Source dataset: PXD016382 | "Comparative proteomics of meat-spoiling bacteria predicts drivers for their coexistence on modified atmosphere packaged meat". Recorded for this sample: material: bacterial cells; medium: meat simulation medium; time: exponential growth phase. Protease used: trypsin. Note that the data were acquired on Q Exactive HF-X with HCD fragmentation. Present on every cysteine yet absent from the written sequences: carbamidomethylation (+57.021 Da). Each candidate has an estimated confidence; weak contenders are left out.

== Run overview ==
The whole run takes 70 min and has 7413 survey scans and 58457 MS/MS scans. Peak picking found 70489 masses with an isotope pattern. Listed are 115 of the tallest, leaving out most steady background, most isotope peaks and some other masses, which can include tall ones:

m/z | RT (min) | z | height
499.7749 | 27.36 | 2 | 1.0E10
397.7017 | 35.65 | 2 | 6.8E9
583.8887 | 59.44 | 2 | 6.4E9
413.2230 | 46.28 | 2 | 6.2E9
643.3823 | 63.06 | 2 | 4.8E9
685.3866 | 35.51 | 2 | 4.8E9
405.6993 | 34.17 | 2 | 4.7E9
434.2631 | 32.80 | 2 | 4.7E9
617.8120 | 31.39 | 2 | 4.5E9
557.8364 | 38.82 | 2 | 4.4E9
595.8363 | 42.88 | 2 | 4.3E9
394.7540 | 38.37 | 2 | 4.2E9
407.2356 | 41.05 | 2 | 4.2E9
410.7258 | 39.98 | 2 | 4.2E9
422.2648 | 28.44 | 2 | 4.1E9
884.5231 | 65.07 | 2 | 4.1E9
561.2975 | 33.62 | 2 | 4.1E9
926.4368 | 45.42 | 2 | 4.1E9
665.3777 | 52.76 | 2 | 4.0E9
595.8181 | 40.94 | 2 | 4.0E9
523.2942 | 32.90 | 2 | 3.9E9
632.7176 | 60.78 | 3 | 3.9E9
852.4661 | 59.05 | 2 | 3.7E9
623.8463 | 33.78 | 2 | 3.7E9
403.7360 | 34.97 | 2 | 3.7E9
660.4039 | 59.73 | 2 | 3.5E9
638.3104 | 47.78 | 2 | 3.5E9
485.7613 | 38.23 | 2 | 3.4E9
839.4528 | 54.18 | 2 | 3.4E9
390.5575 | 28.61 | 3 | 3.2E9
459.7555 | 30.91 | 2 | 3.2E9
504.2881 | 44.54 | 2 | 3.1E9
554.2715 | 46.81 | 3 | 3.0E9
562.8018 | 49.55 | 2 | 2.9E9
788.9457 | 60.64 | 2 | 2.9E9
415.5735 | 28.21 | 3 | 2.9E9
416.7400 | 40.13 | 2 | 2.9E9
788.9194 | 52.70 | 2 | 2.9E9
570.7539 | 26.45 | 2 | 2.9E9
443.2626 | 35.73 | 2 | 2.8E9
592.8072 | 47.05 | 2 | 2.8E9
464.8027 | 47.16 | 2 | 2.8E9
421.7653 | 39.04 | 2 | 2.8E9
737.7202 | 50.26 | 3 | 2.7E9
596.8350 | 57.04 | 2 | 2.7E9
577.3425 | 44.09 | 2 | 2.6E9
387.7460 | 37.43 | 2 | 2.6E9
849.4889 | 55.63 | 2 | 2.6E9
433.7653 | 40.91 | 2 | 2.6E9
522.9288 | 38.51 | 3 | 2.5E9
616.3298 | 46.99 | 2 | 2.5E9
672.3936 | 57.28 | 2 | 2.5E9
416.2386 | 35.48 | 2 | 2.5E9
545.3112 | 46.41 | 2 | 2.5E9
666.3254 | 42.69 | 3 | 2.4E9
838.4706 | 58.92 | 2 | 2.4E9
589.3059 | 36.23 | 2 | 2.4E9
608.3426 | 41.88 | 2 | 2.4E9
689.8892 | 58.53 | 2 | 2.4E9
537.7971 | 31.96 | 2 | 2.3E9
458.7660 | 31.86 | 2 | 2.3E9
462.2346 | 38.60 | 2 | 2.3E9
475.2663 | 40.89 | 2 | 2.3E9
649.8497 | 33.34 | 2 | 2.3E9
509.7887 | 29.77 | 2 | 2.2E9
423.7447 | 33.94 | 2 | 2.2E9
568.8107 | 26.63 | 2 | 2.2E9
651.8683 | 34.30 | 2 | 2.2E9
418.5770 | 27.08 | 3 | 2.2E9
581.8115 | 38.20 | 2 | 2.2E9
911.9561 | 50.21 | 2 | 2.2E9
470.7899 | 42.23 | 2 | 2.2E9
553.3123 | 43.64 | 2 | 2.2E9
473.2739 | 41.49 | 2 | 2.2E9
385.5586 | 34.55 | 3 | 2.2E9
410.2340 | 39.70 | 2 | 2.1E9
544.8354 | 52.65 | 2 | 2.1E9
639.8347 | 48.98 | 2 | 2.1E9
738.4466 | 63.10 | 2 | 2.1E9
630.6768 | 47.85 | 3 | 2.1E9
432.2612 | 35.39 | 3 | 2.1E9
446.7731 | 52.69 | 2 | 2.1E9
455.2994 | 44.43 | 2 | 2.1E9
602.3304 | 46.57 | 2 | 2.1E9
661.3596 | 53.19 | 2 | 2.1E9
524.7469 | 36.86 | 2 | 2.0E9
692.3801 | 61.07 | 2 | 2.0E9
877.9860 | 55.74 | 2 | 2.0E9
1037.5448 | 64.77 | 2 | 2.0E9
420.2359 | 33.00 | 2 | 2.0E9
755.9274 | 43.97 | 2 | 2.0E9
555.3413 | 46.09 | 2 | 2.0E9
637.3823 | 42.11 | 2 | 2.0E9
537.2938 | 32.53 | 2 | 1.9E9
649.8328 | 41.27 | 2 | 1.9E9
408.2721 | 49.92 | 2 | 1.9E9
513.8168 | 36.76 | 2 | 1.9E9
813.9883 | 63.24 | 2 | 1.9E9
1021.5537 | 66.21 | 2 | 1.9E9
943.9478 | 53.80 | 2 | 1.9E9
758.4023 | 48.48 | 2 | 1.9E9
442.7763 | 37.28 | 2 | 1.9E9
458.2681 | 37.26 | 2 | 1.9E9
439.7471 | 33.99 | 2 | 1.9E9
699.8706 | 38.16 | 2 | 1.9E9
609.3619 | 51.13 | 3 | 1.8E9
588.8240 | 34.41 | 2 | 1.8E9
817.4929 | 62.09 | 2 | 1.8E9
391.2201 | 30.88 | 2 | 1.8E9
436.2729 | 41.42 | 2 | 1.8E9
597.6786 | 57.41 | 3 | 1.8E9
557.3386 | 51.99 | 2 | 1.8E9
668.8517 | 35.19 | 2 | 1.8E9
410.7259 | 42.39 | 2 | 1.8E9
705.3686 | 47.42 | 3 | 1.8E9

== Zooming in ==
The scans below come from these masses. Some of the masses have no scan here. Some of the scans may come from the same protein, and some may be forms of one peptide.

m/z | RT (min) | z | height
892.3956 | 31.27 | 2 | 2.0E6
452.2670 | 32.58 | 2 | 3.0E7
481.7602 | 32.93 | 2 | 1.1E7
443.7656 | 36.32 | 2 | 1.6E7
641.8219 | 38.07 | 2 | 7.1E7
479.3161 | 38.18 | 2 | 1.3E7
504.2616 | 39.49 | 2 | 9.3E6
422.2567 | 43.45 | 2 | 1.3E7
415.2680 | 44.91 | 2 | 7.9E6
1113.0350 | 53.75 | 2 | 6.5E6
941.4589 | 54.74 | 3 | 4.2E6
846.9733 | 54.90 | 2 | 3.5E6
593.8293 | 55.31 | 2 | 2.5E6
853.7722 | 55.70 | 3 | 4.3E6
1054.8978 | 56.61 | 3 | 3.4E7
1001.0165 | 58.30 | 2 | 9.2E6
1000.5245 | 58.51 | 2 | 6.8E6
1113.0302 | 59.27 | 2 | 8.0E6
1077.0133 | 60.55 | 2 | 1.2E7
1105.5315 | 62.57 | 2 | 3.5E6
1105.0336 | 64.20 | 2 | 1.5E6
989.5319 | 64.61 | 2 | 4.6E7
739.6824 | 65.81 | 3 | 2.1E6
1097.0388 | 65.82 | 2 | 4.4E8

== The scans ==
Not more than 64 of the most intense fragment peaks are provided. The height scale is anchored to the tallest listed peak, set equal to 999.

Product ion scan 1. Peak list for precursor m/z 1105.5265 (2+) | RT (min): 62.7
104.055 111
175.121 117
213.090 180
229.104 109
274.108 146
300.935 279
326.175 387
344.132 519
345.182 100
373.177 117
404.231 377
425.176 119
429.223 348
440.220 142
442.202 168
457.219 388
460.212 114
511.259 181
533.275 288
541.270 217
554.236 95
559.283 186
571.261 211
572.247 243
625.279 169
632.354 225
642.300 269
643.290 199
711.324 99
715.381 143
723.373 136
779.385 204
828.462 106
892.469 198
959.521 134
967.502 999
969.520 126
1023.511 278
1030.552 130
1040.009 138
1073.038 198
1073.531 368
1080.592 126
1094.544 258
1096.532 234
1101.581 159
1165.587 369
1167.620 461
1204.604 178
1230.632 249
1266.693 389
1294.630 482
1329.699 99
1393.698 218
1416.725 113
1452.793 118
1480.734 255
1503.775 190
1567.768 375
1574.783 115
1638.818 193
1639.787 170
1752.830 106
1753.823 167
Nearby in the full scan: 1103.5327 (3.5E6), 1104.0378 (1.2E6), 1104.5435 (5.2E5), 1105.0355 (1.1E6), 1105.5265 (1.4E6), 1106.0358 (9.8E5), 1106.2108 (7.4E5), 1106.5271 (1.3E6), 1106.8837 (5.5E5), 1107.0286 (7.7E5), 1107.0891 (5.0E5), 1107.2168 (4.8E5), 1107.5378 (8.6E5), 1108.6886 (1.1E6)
Interpretation: MPDLN[+0.9840]ASSVEAAMLM[+15.9949]VEGTAR 50%; alternatively MPDLNASSVEAAMLM[+15.9949]VEGTAR via the M+1 peak 45%
Either deamidation, or the instrument picked a heavier isotope.
Marked peaks, assuming the first: M immonium 104.055 | y(1) 175.121 | b(2) 229.104 | internal-N[+0.9840]AS 274.108 | internal-PDL 326.175 | b(3) 344.132 | internal-ASSV 345.182 | y(4) 404.231 | a(4) 429.223 | b(4) 457.219 | y(5) 533.275 | b(5)-H2O 554.236 | b(5) 572.247 | b(6)-H2O 625.279 | b(6) 643.290 | y(7)-CH4SO 715.381 | y(7) 779.385 | y(8) 892.469 | y(9) 1023.511 | y(10)-CH4SO 1030.552 | y(20) 2+ 1040.009 | precursor-CH4SO 2+ 1073.531 | y(10) 1094.544 | y(11)-CH4SO 1101.581 | y(11) 1165.587 | y(12)-CH4SO 1230.632 | y(12) 1294.630 | y(13)-CH4SO 1329.699 | y(13) 1393.698 | y(14) 1480.734 | y(15)-CH4SO 1503.775 | y(15) 1567.768 | y(16) 1638.818 | y(17) 1753.823

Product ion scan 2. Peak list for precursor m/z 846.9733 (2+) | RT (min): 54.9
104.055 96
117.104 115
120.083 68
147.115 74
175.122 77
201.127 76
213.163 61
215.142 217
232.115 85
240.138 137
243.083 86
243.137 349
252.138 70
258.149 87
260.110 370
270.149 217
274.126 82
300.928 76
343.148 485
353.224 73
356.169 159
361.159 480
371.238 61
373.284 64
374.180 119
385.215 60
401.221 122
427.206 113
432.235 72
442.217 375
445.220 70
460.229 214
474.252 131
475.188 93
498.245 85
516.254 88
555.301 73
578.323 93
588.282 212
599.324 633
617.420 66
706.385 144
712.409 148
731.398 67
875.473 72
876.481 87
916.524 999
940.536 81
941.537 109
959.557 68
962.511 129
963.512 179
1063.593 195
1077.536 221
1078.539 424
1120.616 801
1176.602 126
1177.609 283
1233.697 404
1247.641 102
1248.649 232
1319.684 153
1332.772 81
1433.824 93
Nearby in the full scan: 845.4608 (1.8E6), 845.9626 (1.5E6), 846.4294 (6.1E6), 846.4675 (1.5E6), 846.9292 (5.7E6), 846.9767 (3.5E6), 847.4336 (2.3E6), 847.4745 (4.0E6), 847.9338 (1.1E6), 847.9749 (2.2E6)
Interpretation: VCTVIGFPLGASTTAAK 90%
Marked peaks: F immonium 120.083 | y(1) 147.115 | y(2)-NH3 201.127 | internal-VI 213.163 | a(2) 232.115 | b(2) 260.110 | b(3)-H2O 343.148 | b(3) 361.159 | a(4) 432.235 | b(4)-H2O 442.217 | b(4) 460.229 | b(5)-H2O 555.301 | y(6) 578.323 | y(8) 706.385 | y(10) 916.524 | y(11) 1063.593 | y(12) 1120.616 | y(13) 1233.697 | y(14) 1332.772 | y(15) 1433.824

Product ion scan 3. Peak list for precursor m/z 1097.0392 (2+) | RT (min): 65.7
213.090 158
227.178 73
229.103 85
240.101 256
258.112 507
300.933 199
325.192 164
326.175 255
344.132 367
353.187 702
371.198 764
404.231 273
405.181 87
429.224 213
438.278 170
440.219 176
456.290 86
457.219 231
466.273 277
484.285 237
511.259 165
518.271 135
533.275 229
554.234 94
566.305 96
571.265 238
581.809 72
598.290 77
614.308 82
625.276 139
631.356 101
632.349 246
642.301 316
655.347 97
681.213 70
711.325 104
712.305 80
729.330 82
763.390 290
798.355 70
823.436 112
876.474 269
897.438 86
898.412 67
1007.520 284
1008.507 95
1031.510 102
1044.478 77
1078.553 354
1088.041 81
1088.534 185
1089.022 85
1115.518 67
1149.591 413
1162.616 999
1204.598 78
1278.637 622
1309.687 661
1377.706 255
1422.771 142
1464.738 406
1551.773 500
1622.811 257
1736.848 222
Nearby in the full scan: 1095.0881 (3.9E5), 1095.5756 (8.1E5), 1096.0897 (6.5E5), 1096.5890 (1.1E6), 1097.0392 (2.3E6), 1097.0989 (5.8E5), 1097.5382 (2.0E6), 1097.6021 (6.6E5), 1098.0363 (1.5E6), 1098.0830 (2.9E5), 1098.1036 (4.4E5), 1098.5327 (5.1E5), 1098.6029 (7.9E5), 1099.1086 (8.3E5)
Interpretation: MPDLNASSVEAAMLMVEGTAR 99%
Marked peaks: internal-PD 213.090 | b(2) 229.103 | internal-PDL 326.175 | b(3) 344.132 | internal-VEAA 371.198 | y(4) 404.231 | a(4) 429.224 | internal-PDLN 440.219 | b(4) 457.219 | internal-PDLNA 511.259 | y(5) 533.275 | b(5)-NH3 554.234 | b(5) 571.265 | internal-PDLNAS 598.290 | a(6) 614.308 | b(6)-NH3 625.276 | y(6) 632.349 | b(6) 642.301 | b(7)-H2O 711.325 | b(7)-NH3 712.305 | b(7) 729.330 | y(7) 763.390 | b(8)-H2O 798.355 | y(8) 876.474 | b(9)-NH3 898.412 | y(9) 1007.520 | y(20) 2+ 1031.510 | b(10) 1044.478 | y(10) 1078.553 | precursor-H2O 2+ 1088.041 | precursor-H2O 2+ isotope 1088.534 | b(11) 1115.518 | y(11) 1149.591 | y(12) 1278.637 | y(13) 1377.706 | y(14) 1464.738 | y(15) 1551.773 | y(16) 1622.811 | y(17) 1736.848

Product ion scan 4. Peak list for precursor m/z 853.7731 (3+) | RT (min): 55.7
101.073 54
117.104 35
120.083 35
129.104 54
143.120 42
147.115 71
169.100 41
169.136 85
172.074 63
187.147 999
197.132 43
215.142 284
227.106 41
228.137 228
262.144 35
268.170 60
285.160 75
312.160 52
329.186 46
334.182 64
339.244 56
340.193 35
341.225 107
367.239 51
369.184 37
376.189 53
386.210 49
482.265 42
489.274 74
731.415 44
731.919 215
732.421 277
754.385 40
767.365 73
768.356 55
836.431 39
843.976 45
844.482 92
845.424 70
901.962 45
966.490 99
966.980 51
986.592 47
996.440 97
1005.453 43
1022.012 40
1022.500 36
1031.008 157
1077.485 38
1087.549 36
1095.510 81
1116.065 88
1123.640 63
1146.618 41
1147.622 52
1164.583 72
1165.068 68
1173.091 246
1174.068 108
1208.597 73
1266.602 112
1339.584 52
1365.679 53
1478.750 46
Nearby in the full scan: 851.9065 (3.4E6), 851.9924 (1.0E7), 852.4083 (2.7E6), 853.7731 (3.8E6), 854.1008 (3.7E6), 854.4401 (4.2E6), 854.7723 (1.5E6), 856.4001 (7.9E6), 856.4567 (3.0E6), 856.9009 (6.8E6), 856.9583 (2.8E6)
Interpretation: TINGLEEISSGHLLVNDYDLNDK 99%
Marked peaks: y(1)-H2O 129.104 | y(1) 147.115 | internal-NG 172.074 | a(2) 187.147 | b(2)-H2O 197.132 | b(2) 215.142 | internal-IN 228.137 | y(2) 262.144 | internal-ING 285.160 | b(3)-NH3 312.160 | b(3) 329.186 | b(4)-NH3 369.184 | y(3) 376.189 | b(4) 386.210 | b(5)-NH3 482.265 | y(4) 489.274 | y(6) 767.365 | y(15) 2+ 845.424 | y(16) 2+ 901.962 | y(17) 2+ 966.490 | y(8) 996.440 | y(18)-H2O 2+ 1022.012 | y(18)-NH3 2+ 1022.500 | y(18) 2+ 1031.008 | y(19) 2+ 1087.549 | y(9) 1095.510 | y(20) 2+ 1116.065 | y(21)-NH3 2+ 1164.583 | y(21) 2+ 1173.091 | y(10) 1208.597

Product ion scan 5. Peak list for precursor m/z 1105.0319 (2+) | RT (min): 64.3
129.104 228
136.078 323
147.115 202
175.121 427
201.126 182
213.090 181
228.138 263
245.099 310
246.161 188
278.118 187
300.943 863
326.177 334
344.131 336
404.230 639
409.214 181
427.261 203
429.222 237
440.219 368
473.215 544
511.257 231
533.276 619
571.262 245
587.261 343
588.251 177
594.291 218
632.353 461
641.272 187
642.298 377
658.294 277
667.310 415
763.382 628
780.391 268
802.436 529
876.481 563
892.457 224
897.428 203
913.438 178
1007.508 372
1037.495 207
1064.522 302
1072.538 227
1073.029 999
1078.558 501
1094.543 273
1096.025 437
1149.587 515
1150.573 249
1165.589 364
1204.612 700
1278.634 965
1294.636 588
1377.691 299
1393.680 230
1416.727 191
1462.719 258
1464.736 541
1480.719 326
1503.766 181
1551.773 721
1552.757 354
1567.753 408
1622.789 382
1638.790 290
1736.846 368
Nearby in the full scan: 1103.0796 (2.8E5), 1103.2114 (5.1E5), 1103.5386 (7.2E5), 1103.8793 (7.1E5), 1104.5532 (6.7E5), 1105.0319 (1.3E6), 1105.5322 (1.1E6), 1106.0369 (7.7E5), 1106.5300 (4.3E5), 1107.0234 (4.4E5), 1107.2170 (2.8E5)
Against scan 3, this peptide measures about 15.99 Da heavier. The peaks in common include that scan's y(10), y(11), y(12), y(13), y(14), y(15), y(16) and y(17). Moved by the same mass: that scan's b(4) to 473.215, b(5) to 587.261, b(6) to 658.294.
Interpretation: M[+15.9949]PDLNASSVEAAMLMVEGTAR 99%
Marked peaks: y(1) 175.121 | b(2) 245.099 | y(2) 246.161 | internal-PDL 326.177 | y(4) 404.230 | b(4)-CH4SO 409.214 | internal-PDLN 440.219 | b(4) 473.215 | internal-PDLNA 511.257 | y(5) 533.276 | b(5) 587.261 | b(6)-CH4SO 594.291 | y(6) 632.353 | b(6)-NH3 641.272 | b(6) 658.294 | y(7) 763.382 | y(8) 876.481 | y(9) 1007.508 | precursor-CH4SO 2+ 1073.029 | y(10) 1078.558 | precursor-H2O 2+ 1096.025 | y(11) 1149.587 | y(12) 1278.634 | y(13) 1377.691 | y(14) 1464.736 | y(15) 1551.773 | y(16) 1622.789 | y(17) 1736.846

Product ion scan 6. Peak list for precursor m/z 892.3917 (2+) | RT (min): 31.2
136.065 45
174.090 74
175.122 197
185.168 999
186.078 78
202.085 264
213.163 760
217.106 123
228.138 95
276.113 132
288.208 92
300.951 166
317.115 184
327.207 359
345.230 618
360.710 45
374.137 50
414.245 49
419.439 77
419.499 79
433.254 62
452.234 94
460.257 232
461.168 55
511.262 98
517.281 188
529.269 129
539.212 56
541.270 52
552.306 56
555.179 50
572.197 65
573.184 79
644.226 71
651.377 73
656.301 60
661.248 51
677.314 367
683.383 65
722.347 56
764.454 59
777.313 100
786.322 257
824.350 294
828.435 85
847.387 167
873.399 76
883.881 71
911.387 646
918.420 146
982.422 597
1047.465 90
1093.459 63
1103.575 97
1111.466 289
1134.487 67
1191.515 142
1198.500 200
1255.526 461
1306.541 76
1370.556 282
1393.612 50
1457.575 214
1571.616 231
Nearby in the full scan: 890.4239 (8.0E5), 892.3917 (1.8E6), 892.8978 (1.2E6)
Interpretation: VINSDGSEASM[+15.9949]CGN[+0.9840]GLR 99%
Marked peaks: internal-NS-CO 174.090 | y(1) 175.122 | a(2) 185.168 | internal-NS 202.085 | b(2) 213.163 | internal-IN 228.138 | y(2) 288.208 | internal-NSD 317.115 | b(3) 327.207 | y(3) 345.230 | internal-NSDG 374.137 | b(4) 414.245 | y(4) 460.257 | b(5)-H2O 511.262 | y(5) 517.281 | b(5) 529.269 | b(7)-NH3 656.301 | y(6) 677.314 | y(15)-H2O 2+ 777.313 | y(15) 2+ 786.322 | y(7) 824.350 | y(8)-CH4SO 847.387 | b(9) 873.399 | precursor-NH3 2+ 883.881 | y(8) 911.387 | y(9)-CH4SO 918.420 | y(9) 982.422 | y(10)-CH4SO 1047.465 | y(10)-H2O 1093.459 | y(10) 1111.466 | y(12)-CH4SO 1191.515 | y(11) 1198.500 | y(12) 1255.526 | b(13)-H2O 1306.541 | y(13) 1370.556 | y(14) 1457.575 | y(15) 1571.616

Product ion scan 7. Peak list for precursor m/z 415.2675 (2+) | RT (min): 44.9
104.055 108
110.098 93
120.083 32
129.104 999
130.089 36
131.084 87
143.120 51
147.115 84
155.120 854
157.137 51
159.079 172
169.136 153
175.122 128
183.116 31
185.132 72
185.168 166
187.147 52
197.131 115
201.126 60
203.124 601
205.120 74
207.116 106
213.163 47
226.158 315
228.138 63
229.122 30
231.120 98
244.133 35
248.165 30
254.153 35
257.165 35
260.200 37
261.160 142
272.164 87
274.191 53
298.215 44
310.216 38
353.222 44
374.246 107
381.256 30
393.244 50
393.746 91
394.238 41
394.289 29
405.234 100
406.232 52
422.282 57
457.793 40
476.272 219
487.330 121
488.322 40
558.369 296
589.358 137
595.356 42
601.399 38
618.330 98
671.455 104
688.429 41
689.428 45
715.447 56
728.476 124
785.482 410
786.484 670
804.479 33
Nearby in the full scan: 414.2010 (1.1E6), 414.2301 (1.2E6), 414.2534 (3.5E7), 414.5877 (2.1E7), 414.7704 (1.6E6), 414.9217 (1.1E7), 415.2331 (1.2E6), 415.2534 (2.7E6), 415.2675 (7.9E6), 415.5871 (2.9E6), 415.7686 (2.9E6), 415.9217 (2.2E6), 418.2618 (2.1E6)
Interpretation: TGLALLNK 99%
Marked peaks: y(1)-H2O 129.104 | y(1)-NH3 130.089 | a(2) 131.084 | y(1) 147.115 | b(2) 159.079 | y(2)-NH3 244.133 | b(3)-H2O 254.153 | y(2) 261.160 | b(3) 272.164 | y(3) 374.246 | y(4) 487.330 | y(5) 558.369 | y(6) 671.455 | y(7) 728.476

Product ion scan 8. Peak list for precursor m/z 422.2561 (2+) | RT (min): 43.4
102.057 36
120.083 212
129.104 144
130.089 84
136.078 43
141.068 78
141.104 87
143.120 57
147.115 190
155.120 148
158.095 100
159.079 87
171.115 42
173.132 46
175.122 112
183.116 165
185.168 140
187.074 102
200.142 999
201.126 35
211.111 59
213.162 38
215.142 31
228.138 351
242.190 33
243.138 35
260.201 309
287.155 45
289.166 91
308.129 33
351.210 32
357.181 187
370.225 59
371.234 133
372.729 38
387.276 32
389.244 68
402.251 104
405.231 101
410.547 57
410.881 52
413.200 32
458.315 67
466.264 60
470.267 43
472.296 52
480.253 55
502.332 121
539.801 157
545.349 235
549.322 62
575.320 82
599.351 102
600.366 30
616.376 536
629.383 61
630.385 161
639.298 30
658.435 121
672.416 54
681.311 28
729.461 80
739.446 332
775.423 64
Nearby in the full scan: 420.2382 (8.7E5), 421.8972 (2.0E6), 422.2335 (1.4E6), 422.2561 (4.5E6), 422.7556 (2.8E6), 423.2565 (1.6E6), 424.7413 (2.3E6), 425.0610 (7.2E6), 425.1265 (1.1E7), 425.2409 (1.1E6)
Interpretation: NINLEIK 99%
Marked peaks: E immonium 102.057 | y(1)-H2O 129.104 | y(1)-NH3 130.089 | y(1) 147.115 | a(2) 200.142 | b(2)-NH3 211.111 | internal-LE-CO 215.142 | b(2) 228.138 | y(2)-H2O 242.190 | internal-LE 243.138 | y(2) 260.201 | internal-NLE 357.181 | y(3)-H2O 371.234 | y(3) 389.244 | internal-INLE 470.267 | y(4) 502.332 | y(5)-NH3 599.351 | y(5) 616.376 | y(6) 729.461
Further peaks fit a co-eluting peptide: GELSAVLR, 2+, precursor 422.76. Ions: y(1) 175.122 | b(2) 187.074 | y(3) 387.276 | y(4) 458.315 | y(5) 545.349 | y(6) 658.435

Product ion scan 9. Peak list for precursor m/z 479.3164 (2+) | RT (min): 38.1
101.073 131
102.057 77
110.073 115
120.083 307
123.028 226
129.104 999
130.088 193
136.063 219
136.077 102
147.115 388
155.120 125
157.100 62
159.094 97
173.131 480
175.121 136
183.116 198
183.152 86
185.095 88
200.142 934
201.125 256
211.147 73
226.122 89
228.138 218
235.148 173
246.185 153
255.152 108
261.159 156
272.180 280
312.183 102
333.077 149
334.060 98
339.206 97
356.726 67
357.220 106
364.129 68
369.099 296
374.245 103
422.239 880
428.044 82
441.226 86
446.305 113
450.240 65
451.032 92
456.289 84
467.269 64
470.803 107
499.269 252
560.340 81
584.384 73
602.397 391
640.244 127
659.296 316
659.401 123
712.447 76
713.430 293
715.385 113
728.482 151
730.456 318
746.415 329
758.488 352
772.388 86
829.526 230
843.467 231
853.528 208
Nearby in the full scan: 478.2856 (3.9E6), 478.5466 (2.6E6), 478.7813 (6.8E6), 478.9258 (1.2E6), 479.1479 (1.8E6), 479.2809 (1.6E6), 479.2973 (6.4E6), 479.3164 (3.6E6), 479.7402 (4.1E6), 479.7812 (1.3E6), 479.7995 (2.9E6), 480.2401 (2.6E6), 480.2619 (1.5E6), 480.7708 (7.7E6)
Relative to scan 7, this peptide measures about 128.10 Da heavier. Recurring here: that scan's y(1), y(2), y(3) and y(7).
Interpretation: KTGLALLNK 90%
Marked peaks: y(1)-H2O 129.104 | y(1)-NH3 130.088 | y(1) 147.115 | y(2) 261.159 | y(3)-NH3 357.220 | y(3) 374.245 | precursor-NH3 2+ 470.803 | b(6) 584.384 | y(7) 728.482 | y(8) 829.526

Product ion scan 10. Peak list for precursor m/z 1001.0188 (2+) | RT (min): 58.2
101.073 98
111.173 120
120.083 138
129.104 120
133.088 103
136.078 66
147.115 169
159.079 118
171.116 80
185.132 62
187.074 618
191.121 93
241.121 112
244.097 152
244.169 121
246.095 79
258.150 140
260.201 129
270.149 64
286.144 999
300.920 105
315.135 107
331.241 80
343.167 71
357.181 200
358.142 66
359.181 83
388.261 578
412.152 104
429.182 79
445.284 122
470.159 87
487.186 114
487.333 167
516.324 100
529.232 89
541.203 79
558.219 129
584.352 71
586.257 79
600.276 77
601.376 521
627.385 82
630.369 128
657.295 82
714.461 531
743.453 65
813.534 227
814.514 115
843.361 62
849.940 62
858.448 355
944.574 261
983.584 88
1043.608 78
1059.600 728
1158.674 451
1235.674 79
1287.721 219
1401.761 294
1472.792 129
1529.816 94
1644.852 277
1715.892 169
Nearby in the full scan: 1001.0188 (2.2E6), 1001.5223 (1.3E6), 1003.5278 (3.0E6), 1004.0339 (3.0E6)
Interpretation: DAVAN[+0.9840]GANEVDMVINVGALK 99%
Marked peaks: y(1)-H2O 129.104 | y(1) 147.115 | a(2) 159.079 | internal-AV 171.116 | internal-AL 185.132 | b(2) 187.074 | internal-NE 244.097 | a(3) 258.150 | y(2) 260.201 | b(3) 286.144 | internal-ANE 315.135 | y(3) 331.241 | internal-NEV 343.167 | b(4) 357.181 | internal-N[+0.9840]GAN 358.142 | y(4) 388.261 | y(5) 487.333 | b(6) 529.232 | y(6)-NH3 584.352 | b(7) 600.276 | y(6) 601.376 | y(7) 714.461 | y(8) 813.534 | b(9) 843.361 | y(17)-NH3 2+ 849.940 | y(17) 2+ 858.448 | y(9) 944.574 | y(10) 1059.600 | y(11) 1158.674 | y(12) 1287.721 | y(13) 1401.761 | y(14) 1472.792 | y(15) 1529.816 | y(16) 1644.852 | y(17) 1715.892

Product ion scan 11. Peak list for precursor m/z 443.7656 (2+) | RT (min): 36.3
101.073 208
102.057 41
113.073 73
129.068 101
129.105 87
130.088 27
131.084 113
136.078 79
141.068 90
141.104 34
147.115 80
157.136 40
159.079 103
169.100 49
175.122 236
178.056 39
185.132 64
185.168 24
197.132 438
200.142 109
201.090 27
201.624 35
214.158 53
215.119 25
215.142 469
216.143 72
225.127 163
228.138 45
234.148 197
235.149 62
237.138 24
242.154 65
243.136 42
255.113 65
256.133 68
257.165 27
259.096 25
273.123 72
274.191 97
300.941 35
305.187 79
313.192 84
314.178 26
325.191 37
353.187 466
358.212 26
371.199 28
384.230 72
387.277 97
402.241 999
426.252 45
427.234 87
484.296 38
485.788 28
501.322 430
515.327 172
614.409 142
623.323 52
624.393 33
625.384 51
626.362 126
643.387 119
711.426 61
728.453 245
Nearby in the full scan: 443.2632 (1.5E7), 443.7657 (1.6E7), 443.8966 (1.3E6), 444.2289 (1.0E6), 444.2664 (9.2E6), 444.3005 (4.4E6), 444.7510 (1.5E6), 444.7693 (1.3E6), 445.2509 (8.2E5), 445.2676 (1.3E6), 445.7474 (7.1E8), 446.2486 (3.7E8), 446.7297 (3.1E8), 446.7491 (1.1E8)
Interpretation: GTNINIVR 99%
Marked peaks: a(2) 131.084 | b(2)-H2O 141.068 | b(2) 159.079 | y(1) 175.122 | b(3)-H2O 255.113 | y(2)-NH3 257.165 | b(3) 273.123 | y(2) 274.191 | y(3) 387.277 | y(4)-NH3 484.296 | y(4) 501.322 | y(5) 614.409 | y(6)-NH3 711.426 | y(6) 728.453
Further peaks fit a co-eluting peptide: EIQIPASK, 2+, precursor 443.26. Ions: y(1) 147.115 | y(2) 234.148 | b(2) 243.136 | y(3) 305.187 | b(3) 371.199 | y(4) 402.241 | y(5) 515.327 | y(6) 643.387

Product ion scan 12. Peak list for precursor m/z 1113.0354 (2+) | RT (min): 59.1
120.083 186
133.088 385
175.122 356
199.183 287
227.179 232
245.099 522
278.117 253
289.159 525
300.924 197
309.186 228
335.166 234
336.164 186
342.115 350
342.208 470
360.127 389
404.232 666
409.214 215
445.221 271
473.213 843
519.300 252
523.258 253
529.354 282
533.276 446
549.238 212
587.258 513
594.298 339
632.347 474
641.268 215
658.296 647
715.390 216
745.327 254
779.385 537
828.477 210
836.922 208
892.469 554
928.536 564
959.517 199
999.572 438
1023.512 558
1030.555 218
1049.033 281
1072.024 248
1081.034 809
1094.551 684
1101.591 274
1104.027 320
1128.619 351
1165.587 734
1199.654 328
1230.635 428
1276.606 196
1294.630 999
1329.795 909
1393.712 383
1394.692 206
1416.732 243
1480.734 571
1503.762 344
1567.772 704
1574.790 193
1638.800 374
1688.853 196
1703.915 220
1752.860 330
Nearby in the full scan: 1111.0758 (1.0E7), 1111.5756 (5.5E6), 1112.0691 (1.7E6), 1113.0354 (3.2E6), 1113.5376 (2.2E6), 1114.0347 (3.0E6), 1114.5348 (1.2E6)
Compared with scan 5, this peptide measures about 16.01 Da heavier. The peaks in common include that scan's b(2), b(4), b(5), b(6), y(1), y(4), y(5) and y(6). Shifted by that mass: that scan's y(7) to 779.385, y(8) to 892.469, y(9) to 1023.512, y(10) to 1094.551, y(11) to 1165.587.
Interpretation: M[+15.9949]PDLNASSVEAAMLM[+15.9949]VEGTAR 99%
Marked peaks: y(1) 175.122 | b(2) 245.099 | b(3)-H2O 342.115 | b(3) 360.127 | y(4) 404.232 | b(4)-CH4SO 409.214 | a(4) 445.221 | b(4) 473.213 | b(5)-CH4SO 523.258 | y(5) 533.276 | b(5) 587.258 | b(6)-CH4SO 594.298 | y(6) 632.347 | b(6)-NH3 641.268 | b(6) 658.296 | b(7) 745.327 | y(7) 779.385 | y(8) 892.469 | y(9)-CH4SO 959.517 | y(9) 1023.512 | y(10)-CH4SO 1030.555 | precursor-CH4SO 2+ 1081.034 | y(10) 1094.551 | y(11)-CH4SO 1101.591 | precursor-H2O 2+ 1104.027 | y(11) 1165.587 | y(12)-CH4SO 1230.635 | y(12) 1294.630 | y(13) 1393.712 | y(14)-CH4SO 1416.732 | y(14) 1480.734 | y(15)-CH4SO 1503.762 | y(15) 1567.772 | y(16) 1638.800 | y(17)-CH4SO 1688.853 | y(17) 1752.860

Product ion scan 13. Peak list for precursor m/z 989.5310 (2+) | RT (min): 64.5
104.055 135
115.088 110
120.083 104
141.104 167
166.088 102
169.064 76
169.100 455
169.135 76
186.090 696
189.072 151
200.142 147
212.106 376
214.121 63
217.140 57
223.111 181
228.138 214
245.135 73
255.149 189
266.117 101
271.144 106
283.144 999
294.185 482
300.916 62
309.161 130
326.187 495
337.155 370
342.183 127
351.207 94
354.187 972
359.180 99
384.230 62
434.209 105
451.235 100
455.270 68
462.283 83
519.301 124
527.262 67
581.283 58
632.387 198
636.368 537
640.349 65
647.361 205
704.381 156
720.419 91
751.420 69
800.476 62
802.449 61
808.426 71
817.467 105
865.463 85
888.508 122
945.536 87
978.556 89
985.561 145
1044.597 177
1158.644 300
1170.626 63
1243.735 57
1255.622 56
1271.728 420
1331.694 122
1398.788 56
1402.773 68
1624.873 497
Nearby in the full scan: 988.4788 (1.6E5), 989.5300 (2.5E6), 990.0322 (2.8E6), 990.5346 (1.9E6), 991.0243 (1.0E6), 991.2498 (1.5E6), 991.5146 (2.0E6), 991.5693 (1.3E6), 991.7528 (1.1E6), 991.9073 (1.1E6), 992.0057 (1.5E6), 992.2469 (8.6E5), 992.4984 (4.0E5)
Interpretation: ANPAPPVGPALGQAGVNIMGF 99%
Marked peaks: M immonium 104.055 | F immonium 120.083 | y(1) 166.088 | b(2)-NH3 169.064 | b(2) 186.090 | y(2) 223.111 | internal-AGV 228.138 | a(3) 255.149 | b(3)-NH3 266.117 | internal-GVN 271.144 | b(3) 283.144 | internal-PPV 294.185 | b(4)-NH3 337.155 | internal-AGVN 342.183 | internal-PPVG 351.207 | internal-NIM 359.180 | internal-GVNI 384.230 | b(5)-NH3 434.209 | b(5) 451.235 | internal-PAPPVG 519.301 | y(5) 581.283 | b(7) 647.361 | b(8) 704.381 | b(11) 985.561 | y(14) 1331.694

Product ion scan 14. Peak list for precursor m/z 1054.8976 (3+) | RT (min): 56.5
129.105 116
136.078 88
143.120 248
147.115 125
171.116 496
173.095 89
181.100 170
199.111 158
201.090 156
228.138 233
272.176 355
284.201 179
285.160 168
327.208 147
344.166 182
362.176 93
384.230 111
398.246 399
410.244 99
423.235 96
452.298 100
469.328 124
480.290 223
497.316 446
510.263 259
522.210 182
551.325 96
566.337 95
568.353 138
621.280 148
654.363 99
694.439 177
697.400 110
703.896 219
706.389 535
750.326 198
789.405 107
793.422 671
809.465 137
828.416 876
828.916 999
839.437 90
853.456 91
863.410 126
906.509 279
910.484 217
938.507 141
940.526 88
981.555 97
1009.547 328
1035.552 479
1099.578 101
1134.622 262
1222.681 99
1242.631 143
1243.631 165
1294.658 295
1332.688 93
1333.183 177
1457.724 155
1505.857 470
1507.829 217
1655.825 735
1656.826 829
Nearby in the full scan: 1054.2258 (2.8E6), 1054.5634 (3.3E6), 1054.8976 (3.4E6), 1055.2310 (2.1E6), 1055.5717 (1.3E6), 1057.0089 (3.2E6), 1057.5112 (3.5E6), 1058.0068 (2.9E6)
Interpretation: AVLNVAEDKPLAQGVPTYCVEISPVSFEK via the M+2 peak 99%
Marked peaks: y(1)-H2O 129.105 | Y immonium 136.078 | a(2) 143.120 | y(1) 147.115 | b(2) 171.116 | internal-AE-CO 173.095 | internal-PT-H2O 181.100 | internal-PT 199.111 | internal-AE 201.090 | internal-LN 228.138 | b(3) 284.201 | internal-NVA 285.160 | internal-VLN 327.208 | internal-PTY-H2O 344.166 | internal-PTY 362.176 | b(4) 398.246 | internal-PLAQ 410.244 | y(3) 423.235 | b(5)-NH3 480.290 | b(5) 497.316 | y(4) 510.263 | internal-PTYC 522.210 | b(6)-NH3 551.325 | internal-PLAQGV 566.337 | b(6) 568.353 | internal-PTYCV 621.280 | b(7) 697.400 | b(14) 2+ 703.896 | y(6) 706.389 | internal-PTYCVE 750.326 | y(7) 793.422 | y(14) 2+ 828.416 | y(14) 2+ isotope 828.916 | y(8) 906.509 | b(9) 940.526 | y(9) 1035.552 | y(10) 1134.622 | y(11) 1294.658 | y(24) 2+ 1332.688 | y(24) 2+ isotope 1333.183 | y(12) 1457.724 | b(15) 1505.857 | y(14) 1655.825 | y(14) isotope 1656.826

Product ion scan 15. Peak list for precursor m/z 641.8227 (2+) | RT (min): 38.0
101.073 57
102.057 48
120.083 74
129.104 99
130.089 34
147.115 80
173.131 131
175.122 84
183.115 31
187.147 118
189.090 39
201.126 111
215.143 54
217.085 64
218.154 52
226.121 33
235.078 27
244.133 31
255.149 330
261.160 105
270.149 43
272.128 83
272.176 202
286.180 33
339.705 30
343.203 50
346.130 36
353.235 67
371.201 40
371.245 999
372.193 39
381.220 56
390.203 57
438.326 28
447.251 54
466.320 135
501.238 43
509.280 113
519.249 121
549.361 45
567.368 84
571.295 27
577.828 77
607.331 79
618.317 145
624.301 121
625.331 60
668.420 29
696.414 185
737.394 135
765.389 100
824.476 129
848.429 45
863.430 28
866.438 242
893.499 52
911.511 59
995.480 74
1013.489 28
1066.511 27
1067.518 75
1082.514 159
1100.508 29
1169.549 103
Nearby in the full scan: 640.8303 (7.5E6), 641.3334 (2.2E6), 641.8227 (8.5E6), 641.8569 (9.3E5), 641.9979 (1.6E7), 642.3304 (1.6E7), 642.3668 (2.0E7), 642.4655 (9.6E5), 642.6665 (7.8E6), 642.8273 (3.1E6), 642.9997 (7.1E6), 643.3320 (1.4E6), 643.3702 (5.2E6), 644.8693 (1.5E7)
Interpretation: LSSEELDGAYAK 99%
Marked peaks: E immonium 102.057 | y(1)-H2O 129.104 | y(1)-NH3 130.089 | y(1) 147.115 | a(2) 173.131 | b(2)-H2O 183.115 | b(2) 201.126 | y(2) 218.154 | b(3)-H2O 270.149 | internal-SEE 346.130 | y(3) 381.220 | y(5) 509.280 | y(7) 737.394 | y(8)-H2O 848.429 | y(8) 866.438 | y(9) 995.480 | y(10) 1082.514 | y(11) 1169.549

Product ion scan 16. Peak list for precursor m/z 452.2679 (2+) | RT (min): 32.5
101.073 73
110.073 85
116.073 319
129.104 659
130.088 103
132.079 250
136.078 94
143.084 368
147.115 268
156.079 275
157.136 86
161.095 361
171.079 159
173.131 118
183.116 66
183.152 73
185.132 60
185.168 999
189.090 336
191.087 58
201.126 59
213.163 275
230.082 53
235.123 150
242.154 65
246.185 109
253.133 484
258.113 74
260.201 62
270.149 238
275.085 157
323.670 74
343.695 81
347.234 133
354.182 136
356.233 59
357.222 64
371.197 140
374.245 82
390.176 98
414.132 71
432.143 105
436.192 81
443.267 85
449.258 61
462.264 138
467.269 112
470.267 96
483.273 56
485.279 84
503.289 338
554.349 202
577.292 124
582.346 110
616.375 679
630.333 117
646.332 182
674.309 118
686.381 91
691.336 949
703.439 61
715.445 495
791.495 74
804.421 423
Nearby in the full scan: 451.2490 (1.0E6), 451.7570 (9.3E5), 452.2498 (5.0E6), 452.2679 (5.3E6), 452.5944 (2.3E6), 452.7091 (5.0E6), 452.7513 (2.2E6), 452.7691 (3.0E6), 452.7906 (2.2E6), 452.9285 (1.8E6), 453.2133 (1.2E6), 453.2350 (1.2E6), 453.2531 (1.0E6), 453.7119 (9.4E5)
Interpretation: STVIEQVK 99%
Marked peaks: Q immonium 101.073 | y(1)-H2O 129.104 | y(1)-NH3 130.088 | y(1) 147.115 | a(2) 161.095 | b(2)-H2O 171.079 | b(2) 189.090 | y(2) 246.185 | b(3)-H2O 270.149 | y(3)-H2O 356.233 | y(3)-NH3 357.222 | internal-IEQ 371.197 | y(3) 374.245 | precursor-H2O 2+ 443.267 | internal-VIEQ 470.267 | y(4)-H2O 485.279 | y(4) 503.289 | y(5) 616.375 | y(6) 715.445
Further peaks fit a co-eluting peptide: VLNDDSLK, 2+, precursor 452.25. Ions: b(2) 213.163 | y(2) 260.201 | y(3) 347.234 | y(4) 462.264 | y(5) 577.292 | y(6) 691.336 | y(7) 804.421

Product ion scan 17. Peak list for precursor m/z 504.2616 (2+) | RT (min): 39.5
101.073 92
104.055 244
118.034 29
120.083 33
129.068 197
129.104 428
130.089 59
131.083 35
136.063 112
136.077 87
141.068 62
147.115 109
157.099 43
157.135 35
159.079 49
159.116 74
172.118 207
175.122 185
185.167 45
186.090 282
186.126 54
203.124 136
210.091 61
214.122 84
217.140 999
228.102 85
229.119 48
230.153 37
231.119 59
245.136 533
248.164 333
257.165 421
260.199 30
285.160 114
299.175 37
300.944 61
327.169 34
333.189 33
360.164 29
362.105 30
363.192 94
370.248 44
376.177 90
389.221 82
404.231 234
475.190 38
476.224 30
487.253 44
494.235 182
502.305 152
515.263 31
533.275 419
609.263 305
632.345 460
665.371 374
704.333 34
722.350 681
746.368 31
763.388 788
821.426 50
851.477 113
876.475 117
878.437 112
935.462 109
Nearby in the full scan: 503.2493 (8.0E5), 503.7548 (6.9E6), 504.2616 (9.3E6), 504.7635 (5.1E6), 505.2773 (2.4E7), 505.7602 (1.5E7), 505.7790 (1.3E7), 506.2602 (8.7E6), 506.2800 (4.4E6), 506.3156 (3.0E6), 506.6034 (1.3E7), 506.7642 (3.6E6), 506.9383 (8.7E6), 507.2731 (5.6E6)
Relative to scan 3, the neutral mass is about 1185.56 Da lighter. Shared peaks include scan 3's y(4), y(5), y(6), y(7) and y(8).
Interpretation: MLMVEGTAR 98%
Marked peaks: M immonium 104.055 | internal-GT-CO 131.083 | internal-GT-H2O 141.068 | internal-GT 159.079 | y(1) 175.122 | internal-MV-CO 203.124 | a(2) 217.140 | internal-VE 229.119 | internal-MV 231.119 | b(2) 245.136 | internal-MVE 360.164 | b(3) 376.177 | y(4) 404.231 | y(5)-H2O 515.263 | y(5) 533.275 | y(6) 632.345 | y(7)-NH3 746.368 | y(7) 763.388 | y(8) 876.475
Further peaks fit a co-eluting peptide: AGGVLDMDTK, 2+, precursor 503.75. Ions: b(2) 129.068 | y(1) 147.115 | b(3) 186.090 | y(2) 248.164 | b(4) 285.160 | y(3) 363.192 | y(4) 494.235 | y(5) 609.263 | y(6) 722.350 | y(8) 878.437 | y(9) 935.462

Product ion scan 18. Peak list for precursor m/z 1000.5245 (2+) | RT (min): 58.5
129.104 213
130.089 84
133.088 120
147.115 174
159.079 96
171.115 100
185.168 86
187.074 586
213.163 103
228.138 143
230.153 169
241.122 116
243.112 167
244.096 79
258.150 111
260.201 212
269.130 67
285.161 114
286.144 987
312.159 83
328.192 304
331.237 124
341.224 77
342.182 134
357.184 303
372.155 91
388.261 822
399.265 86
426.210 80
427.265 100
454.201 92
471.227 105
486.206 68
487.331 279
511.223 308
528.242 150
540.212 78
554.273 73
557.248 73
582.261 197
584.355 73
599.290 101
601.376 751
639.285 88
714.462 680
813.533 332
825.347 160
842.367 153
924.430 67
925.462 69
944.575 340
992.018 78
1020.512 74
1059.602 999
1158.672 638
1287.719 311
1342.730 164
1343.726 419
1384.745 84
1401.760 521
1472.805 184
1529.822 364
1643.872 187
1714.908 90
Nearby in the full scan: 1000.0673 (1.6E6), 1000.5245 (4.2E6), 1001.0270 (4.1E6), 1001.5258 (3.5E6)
Relative to scan 10, this peptide measures about 0.99 Da lighter. Recurring here: scan 10's y(8), y(9), y(10), y(11), y(12), y(13), y(14) and y(15). Shifted by that mass: that scan's b(7) to 599.290, y(16) to 1643.872, y(17) to 1714.908.
Interpretation: DAVANGANEVDMVINVGALK 99%
Marked peaks: y(1)-H2O 129.104 | y(1)-NH3 130.089 | y(1) 147.115 | a(2) 159.079 | internal-AV 171.115 | internal-VI-CO 185.168 | b(2) 187.074 | internal-VI 213.163 | internal-IN 228.138 | internal-ANG 243.112 | internal-NE 244.096 | a(3) 258.150 | y(2) 260.201 | internal-VAN 285.161 | b(3) 286.144 | y(3) 331.237 | internal-VGAL 341.224 | internal-VANG 342.182 | b(4) 357.184 | internal-GANE 372.155 | y(4) 388.261 | b(5)-NH3 454.201 | b(5) 471.227 | y(5) 487.331 | b(6)-NH3 511.223 | b(7)-NH3 582.261 | y(6)-NH3 584.355 | b(7) 599.290 | y(6) 601.376 | y(7) 714.462 | y(8) 813.533 | b(9)-NH3 825.347 | y(9) 944.575 | precursor-NH3 2+ 992.018 | y(10) 1059.602 | y(11) 1158.672 | y(12) 1287.719 | y(13)-NH3 1384.745 | y(13) 1401.760 | y(14) 1472.805 | y(15) 1529.822 | y(16) 1643.872 | y(17) 1714.908

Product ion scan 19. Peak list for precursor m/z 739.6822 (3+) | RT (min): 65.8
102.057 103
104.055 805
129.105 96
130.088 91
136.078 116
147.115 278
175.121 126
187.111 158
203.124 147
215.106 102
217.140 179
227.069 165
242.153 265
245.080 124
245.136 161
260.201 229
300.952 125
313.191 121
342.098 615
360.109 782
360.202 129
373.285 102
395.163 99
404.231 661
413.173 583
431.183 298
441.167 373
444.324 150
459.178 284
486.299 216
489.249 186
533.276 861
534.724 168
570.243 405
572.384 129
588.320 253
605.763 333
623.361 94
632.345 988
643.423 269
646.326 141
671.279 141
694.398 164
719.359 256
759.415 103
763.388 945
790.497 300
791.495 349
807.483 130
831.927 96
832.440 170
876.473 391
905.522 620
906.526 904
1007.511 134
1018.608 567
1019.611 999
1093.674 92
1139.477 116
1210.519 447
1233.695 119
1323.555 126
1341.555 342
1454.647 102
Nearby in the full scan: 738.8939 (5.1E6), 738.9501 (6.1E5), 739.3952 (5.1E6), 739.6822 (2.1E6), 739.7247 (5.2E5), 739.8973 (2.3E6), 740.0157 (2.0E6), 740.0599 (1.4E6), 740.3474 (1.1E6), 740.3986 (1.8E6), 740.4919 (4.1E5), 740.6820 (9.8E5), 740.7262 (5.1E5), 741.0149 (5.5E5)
Interpretation: MPDLNASSVEAAMLMVEGTAR and an aluminium ion in place of three protons (+23.958 Da), position not fixed by the fragments 40%
Marked peaks: E immonium 102.057 | M immonium 104.055 | y(1) 175.121 | y(4) 404.231 | y(5) 533.276 | y(6) 632.345 | y(7) 763.388 | y(8) 876.473 | y(9) 1007.511 | b(11) 1139.477 | b(12) 1210.519 | b(13)-H2O 1323.555 | b(13) 1341.555 | b(14) 1454.647

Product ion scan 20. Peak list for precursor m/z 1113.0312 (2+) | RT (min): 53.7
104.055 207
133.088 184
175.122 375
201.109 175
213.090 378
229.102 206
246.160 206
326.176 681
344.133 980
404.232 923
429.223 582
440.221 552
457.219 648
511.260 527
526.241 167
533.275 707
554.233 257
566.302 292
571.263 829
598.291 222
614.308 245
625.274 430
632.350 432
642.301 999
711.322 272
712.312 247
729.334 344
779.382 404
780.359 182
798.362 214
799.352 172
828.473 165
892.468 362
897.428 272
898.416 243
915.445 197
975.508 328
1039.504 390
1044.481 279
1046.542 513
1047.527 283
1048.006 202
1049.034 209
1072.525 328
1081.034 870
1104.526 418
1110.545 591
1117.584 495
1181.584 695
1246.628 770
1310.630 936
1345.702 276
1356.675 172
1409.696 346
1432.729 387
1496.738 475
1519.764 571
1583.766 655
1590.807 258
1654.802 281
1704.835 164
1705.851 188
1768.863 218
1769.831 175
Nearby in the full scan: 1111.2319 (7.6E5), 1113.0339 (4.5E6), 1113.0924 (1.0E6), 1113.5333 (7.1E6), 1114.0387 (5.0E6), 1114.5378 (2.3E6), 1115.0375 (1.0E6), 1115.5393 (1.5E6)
The same precursor as scan 12, but 5 min earlier. A modification may sit on another residue here, which would move the fragments between the two sites. Recurring here: that scan's y(1), y(4), y(5), y(6), y(7) and y(8).
Interpretation: MPDLNASSVEAAM[+15.9949]LM[+15.9949]VEGTAR 99%
Marked peaks: M immonium 104.055 | y(1) 175.122 | a(2) 201.109 | internal-PD 213.090 | b(2) 229.102 | y(2) 246.160 | internal-PDL 326.176 | b(3) 344.133 | y(4) 404.232 | a(4) 429.223 | internal-PDLN 440.221 | b(4) 457.219 | internal-PDLNA 511.260 | y(5) 533.275 | b(5)-NH3 554.233 | b(5) 571.263 | internal-PDLNAS 598.291 | a(6) 614.308 | b(6)-NH3 625.274 | y(6) 632.350 | b(6) 642.301 | b(7)-H2O 711.322 | b(7)-NH3 712.312 | b(7) 729.334 | y(7) 779.382 | b(8)-H2O 798.362 | y(8)-CH4SO 828.473 | y(8) 892.468 | b(9)-H2O 897.428 | b(9)-NH3 898.416 | b(9) 915.445 | y(9)-CH4SO 975.508 | y(9) 1039.504 | b(10) 1044.481 | y(10)-CH4SO 1046.542 | precursor-CH4SO 2+ 1081.034 | precursor-NH3 2+ 1104.526 | y(10) 1110.545 | y(11)-CH4SO 1117.584 | y(11) 1181.584 | y(12)-CH4SO 1246.628 | y(12) 1310.630 | y(13)-CH4SO 1345.702 | y(13) 1409.696 | y(14)-CH4SO 1432.729 | y(14) 1496.738 | y(15)-CH4SO 1519.764 | y(15) 1583.766 | y(16)-CH4SO 1590.807 | y(16) 1654.802

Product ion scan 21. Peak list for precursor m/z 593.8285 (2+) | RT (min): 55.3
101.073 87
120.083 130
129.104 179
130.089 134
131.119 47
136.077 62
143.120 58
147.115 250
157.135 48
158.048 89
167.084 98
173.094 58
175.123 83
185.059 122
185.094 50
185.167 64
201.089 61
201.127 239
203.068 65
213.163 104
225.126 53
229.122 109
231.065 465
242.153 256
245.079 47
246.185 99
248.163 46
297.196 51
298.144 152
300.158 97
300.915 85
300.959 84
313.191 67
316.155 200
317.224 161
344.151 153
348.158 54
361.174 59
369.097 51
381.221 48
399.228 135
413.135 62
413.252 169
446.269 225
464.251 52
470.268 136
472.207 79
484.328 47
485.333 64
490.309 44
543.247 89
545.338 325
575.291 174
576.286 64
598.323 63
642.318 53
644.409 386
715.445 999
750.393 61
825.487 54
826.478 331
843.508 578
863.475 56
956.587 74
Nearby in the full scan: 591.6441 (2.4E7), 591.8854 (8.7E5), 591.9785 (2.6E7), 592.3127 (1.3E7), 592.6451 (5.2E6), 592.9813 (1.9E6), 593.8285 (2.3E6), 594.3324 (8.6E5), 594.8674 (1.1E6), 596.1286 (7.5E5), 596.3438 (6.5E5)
Interpretation: N[+0.9840]DIQAVVEAVK 98%
Marked peaks: Q immonium 101.073 | y(1)-H2O 129.104 | y(1)-NH3 130.089 | y(1) 147.115 | internal-EA-CO 173.094 | internal-EA 201.089 | internal-DI-CO 201.127 | a(2) 203.068 | internal-DI 229.122 | b(2) 231.065 | internal-IQ 242.153 | y(2) 246.185 | internal-VEA 300.158 | internal-IQA 313.191 | a(3) 316.155 | y(3) 317.224 | b(3) 344.151 | internal-AVVE 399.228 | y(8)-H2O 2+ 413.252 | y(4) 446.269 | b(4) 472.207 | b(5) 543.247 | y(5) 545.338 | b(6) 642.318 | y(6) 644.409 | y(7) 715.445 | y(8)-NH3 826.478 | y(8) 843.508 | y(9) 956.587

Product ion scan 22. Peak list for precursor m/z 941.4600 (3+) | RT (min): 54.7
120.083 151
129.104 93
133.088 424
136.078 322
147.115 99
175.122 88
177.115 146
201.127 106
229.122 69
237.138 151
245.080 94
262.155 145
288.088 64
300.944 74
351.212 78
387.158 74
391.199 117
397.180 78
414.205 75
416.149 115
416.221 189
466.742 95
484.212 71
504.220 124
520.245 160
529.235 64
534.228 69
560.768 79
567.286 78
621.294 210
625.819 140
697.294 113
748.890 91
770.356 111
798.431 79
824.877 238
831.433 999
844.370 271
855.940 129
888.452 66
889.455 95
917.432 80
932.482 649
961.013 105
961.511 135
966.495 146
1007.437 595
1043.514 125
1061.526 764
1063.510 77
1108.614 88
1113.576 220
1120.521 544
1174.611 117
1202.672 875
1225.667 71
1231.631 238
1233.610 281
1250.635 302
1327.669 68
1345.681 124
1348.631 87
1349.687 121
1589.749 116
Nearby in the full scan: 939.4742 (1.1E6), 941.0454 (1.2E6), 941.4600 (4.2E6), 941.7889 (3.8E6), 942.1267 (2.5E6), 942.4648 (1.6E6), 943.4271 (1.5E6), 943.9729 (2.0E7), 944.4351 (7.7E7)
Interpretation: VHGSSNDFYIIDENGLETPLTEESR 99%
Marked peaks: F immonium 120.083 | Y immonium 136.078 | y(1) 175.122 | internal-ID-CO 201.127 | internal-ID 229.122 | b(2) 237.138 | internal-DE 245.080 | y(2) 262.155 | y(3) 391.199 | internal-ENGL 414.205 | internal-DENG 416.149 | y(7) 2+ 416.221 | y(8) 2+ 466.742 | b(9) 2+ 504.220 | y(4) 520.245 | b(10) 2+ 560.768 | y(5) 621.294 | b(7) 697.294 | b(15) 2+ 824.877 | y(7) 831.433 | b(8) 844.370 | y(8) 932.482 | b(9) 1007.437 | y(9)-H2O 1043.514 | y(9) 1061.526 | b(10) 1120.521 | y(10) 1174.611 | y(11) 1231.631 | b(11) 1233.610 | y(12)-H2O 1327.669 | y(12) 1345.681 | b(12) 1348.631 | y(14) 1589.749

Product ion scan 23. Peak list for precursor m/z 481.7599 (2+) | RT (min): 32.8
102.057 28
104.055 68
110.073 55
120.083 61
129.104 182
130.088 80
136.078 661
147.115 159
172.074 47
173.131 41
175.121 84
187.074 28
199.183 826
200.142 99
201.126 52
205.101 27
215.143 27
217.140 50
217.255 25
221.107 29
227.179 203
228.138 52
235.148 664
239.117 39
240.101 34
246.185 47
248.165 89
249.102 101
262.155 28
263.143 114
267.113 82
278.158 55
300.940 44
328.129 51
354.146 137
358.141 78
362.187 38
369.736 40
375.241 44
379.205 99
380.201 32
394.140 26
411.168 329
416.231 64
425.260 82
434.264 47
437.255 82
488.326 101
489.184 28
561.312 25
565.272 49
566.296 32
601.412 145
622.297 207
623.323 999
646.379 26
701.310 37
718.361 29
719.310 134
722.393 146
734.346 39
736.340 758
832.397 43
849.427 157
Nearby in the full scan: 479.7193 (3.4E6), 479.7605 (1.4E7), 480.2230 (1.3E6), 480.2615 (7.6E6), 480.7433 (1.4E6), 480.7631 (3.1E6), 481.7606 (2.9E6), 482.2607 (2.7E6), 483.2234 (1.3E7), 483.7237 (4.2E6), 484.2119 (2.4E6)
Interpretation: LLNGGEMTK 99%
Marked peaks: E immonium 102.057 | M immonium 104.055 | y(1)-H2O 129.104 | y(1)-NH3 130.088 | y(1) 147.115 | a(2) 199.183 | b(2) 227.179 | y(2) 248.165 | internal-NGGE 358.141 | y(3) 379.205 | b(5)-H2O 437.255 | y(5) 565.272 | b(6)-H2O 566.296 | y(6) 622.297 | y(7)-NH3 719.310 | y(7) 736.340 | y(8)-NH3 832.397 | y(8) 849.427

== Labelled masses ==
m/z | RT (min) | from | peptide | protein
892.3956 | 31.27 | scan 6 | VINSDGSEASM[+15.9949]CGN[+0.9840]GLR | dapF
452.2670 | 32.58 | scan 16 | STVIEQVK | dapF
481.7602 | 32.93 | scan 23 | LLNGGEMTK | dapF
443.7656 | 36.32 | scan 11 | GTNINIVR | glnQ
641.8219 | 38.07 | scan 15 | LSSEELDGAYAK | deoC
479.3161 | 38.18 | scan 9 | KTGLALLNK | glnQ
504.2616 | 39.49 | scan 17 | MLMVEGTAR | rplK
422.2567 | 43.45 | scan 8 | NINLEIK | glnQ
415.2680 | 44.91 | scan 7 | TGLALLNK | glnQ
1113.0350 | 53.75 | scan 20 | MPDLNASSVEAAM[+15.9949]LM[+15.9949]VEGTAR | rplK
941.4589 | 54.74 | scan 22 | VHGSSNDFYIIDENGLETPLTEESR | dapF
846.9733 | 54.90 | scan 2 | VCTVIGFPLGASTTAAK | deoC
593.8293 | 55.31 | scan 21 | N[+0.9840]DIQAVVEAVK | deoC
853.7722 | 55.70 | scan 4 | TINGLEEISSGHLLVNDYDLNDK | glnQ
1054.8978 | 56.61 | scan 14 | AVLNVAEDKPLAQGVPTYCVEISPVSFEK via the M+2 peak | dapF
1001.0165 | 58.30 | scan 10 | DAVAN[+0.9840]GANEVDMVINVGALK | deoC
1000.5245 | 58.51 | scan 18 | DAVANGANEVDMVINVGALK | deoC
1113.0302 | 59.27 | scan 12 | M[+15.9949]PDLNASSVEAAMLM[+15.9949]VEGTAR | rplK
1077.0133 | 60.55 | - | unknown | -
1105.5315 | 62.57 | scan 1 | MPDLN[+0.9840]ASSVEAAMLM[+15.9949]VEGTAR (uncertain) | rplK
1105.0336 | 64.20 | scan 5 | M[+15.9949]PDLNASSVEAAMLMVEGTAR | rplK
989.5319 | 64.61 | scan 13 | ANPAPPVGPALGQAGVNIMGF | rplK
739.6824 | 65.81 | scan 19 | MPDLNASSVEAAMLMVEGTAR with an aluminium ion in place of three protons (+23.958 Da); the site is not settled (only a guess) | rplK, if the peptide is right
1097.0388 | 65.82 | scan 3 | MPDLNASSVEAAMLMVEGTAR | rplK

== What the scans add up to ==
- Scans 1, 3, 5, 12, 13, 17 and 20: 3 peptides of Large ribosomal subunit protein uL11 (rplK, A0A1D2L494). These scans cover residues 18-38 and 113-133 of its 141 residues. Scan 19 may belong here too.
- Scans 2, 10, 15, 18 and 21: 4 peptides of Deoxyribose-phosphate aldolase (deoC, A0A1D2K9D2). These scans cover residues 45-73, 79-98 and 107-117 of its 221 residues.
- Scans 4, 7, 8, 9 and 11: 5 peptides of Amino acid ABC transporter ATP-binding protein (glnQ, A0A1D2KR30). These scans cover residues 19-25, 46-76 and 115-123 of its 242 residues.
- Scans 6, 14, 16, 22 and 23: 5 peptides of Diaminopimelate epimerase (dapF, A0A1D2LWM3). These scans cover residues 8-32, 67-83, 105-133, 240-248 and 295-302 of its 326 residues.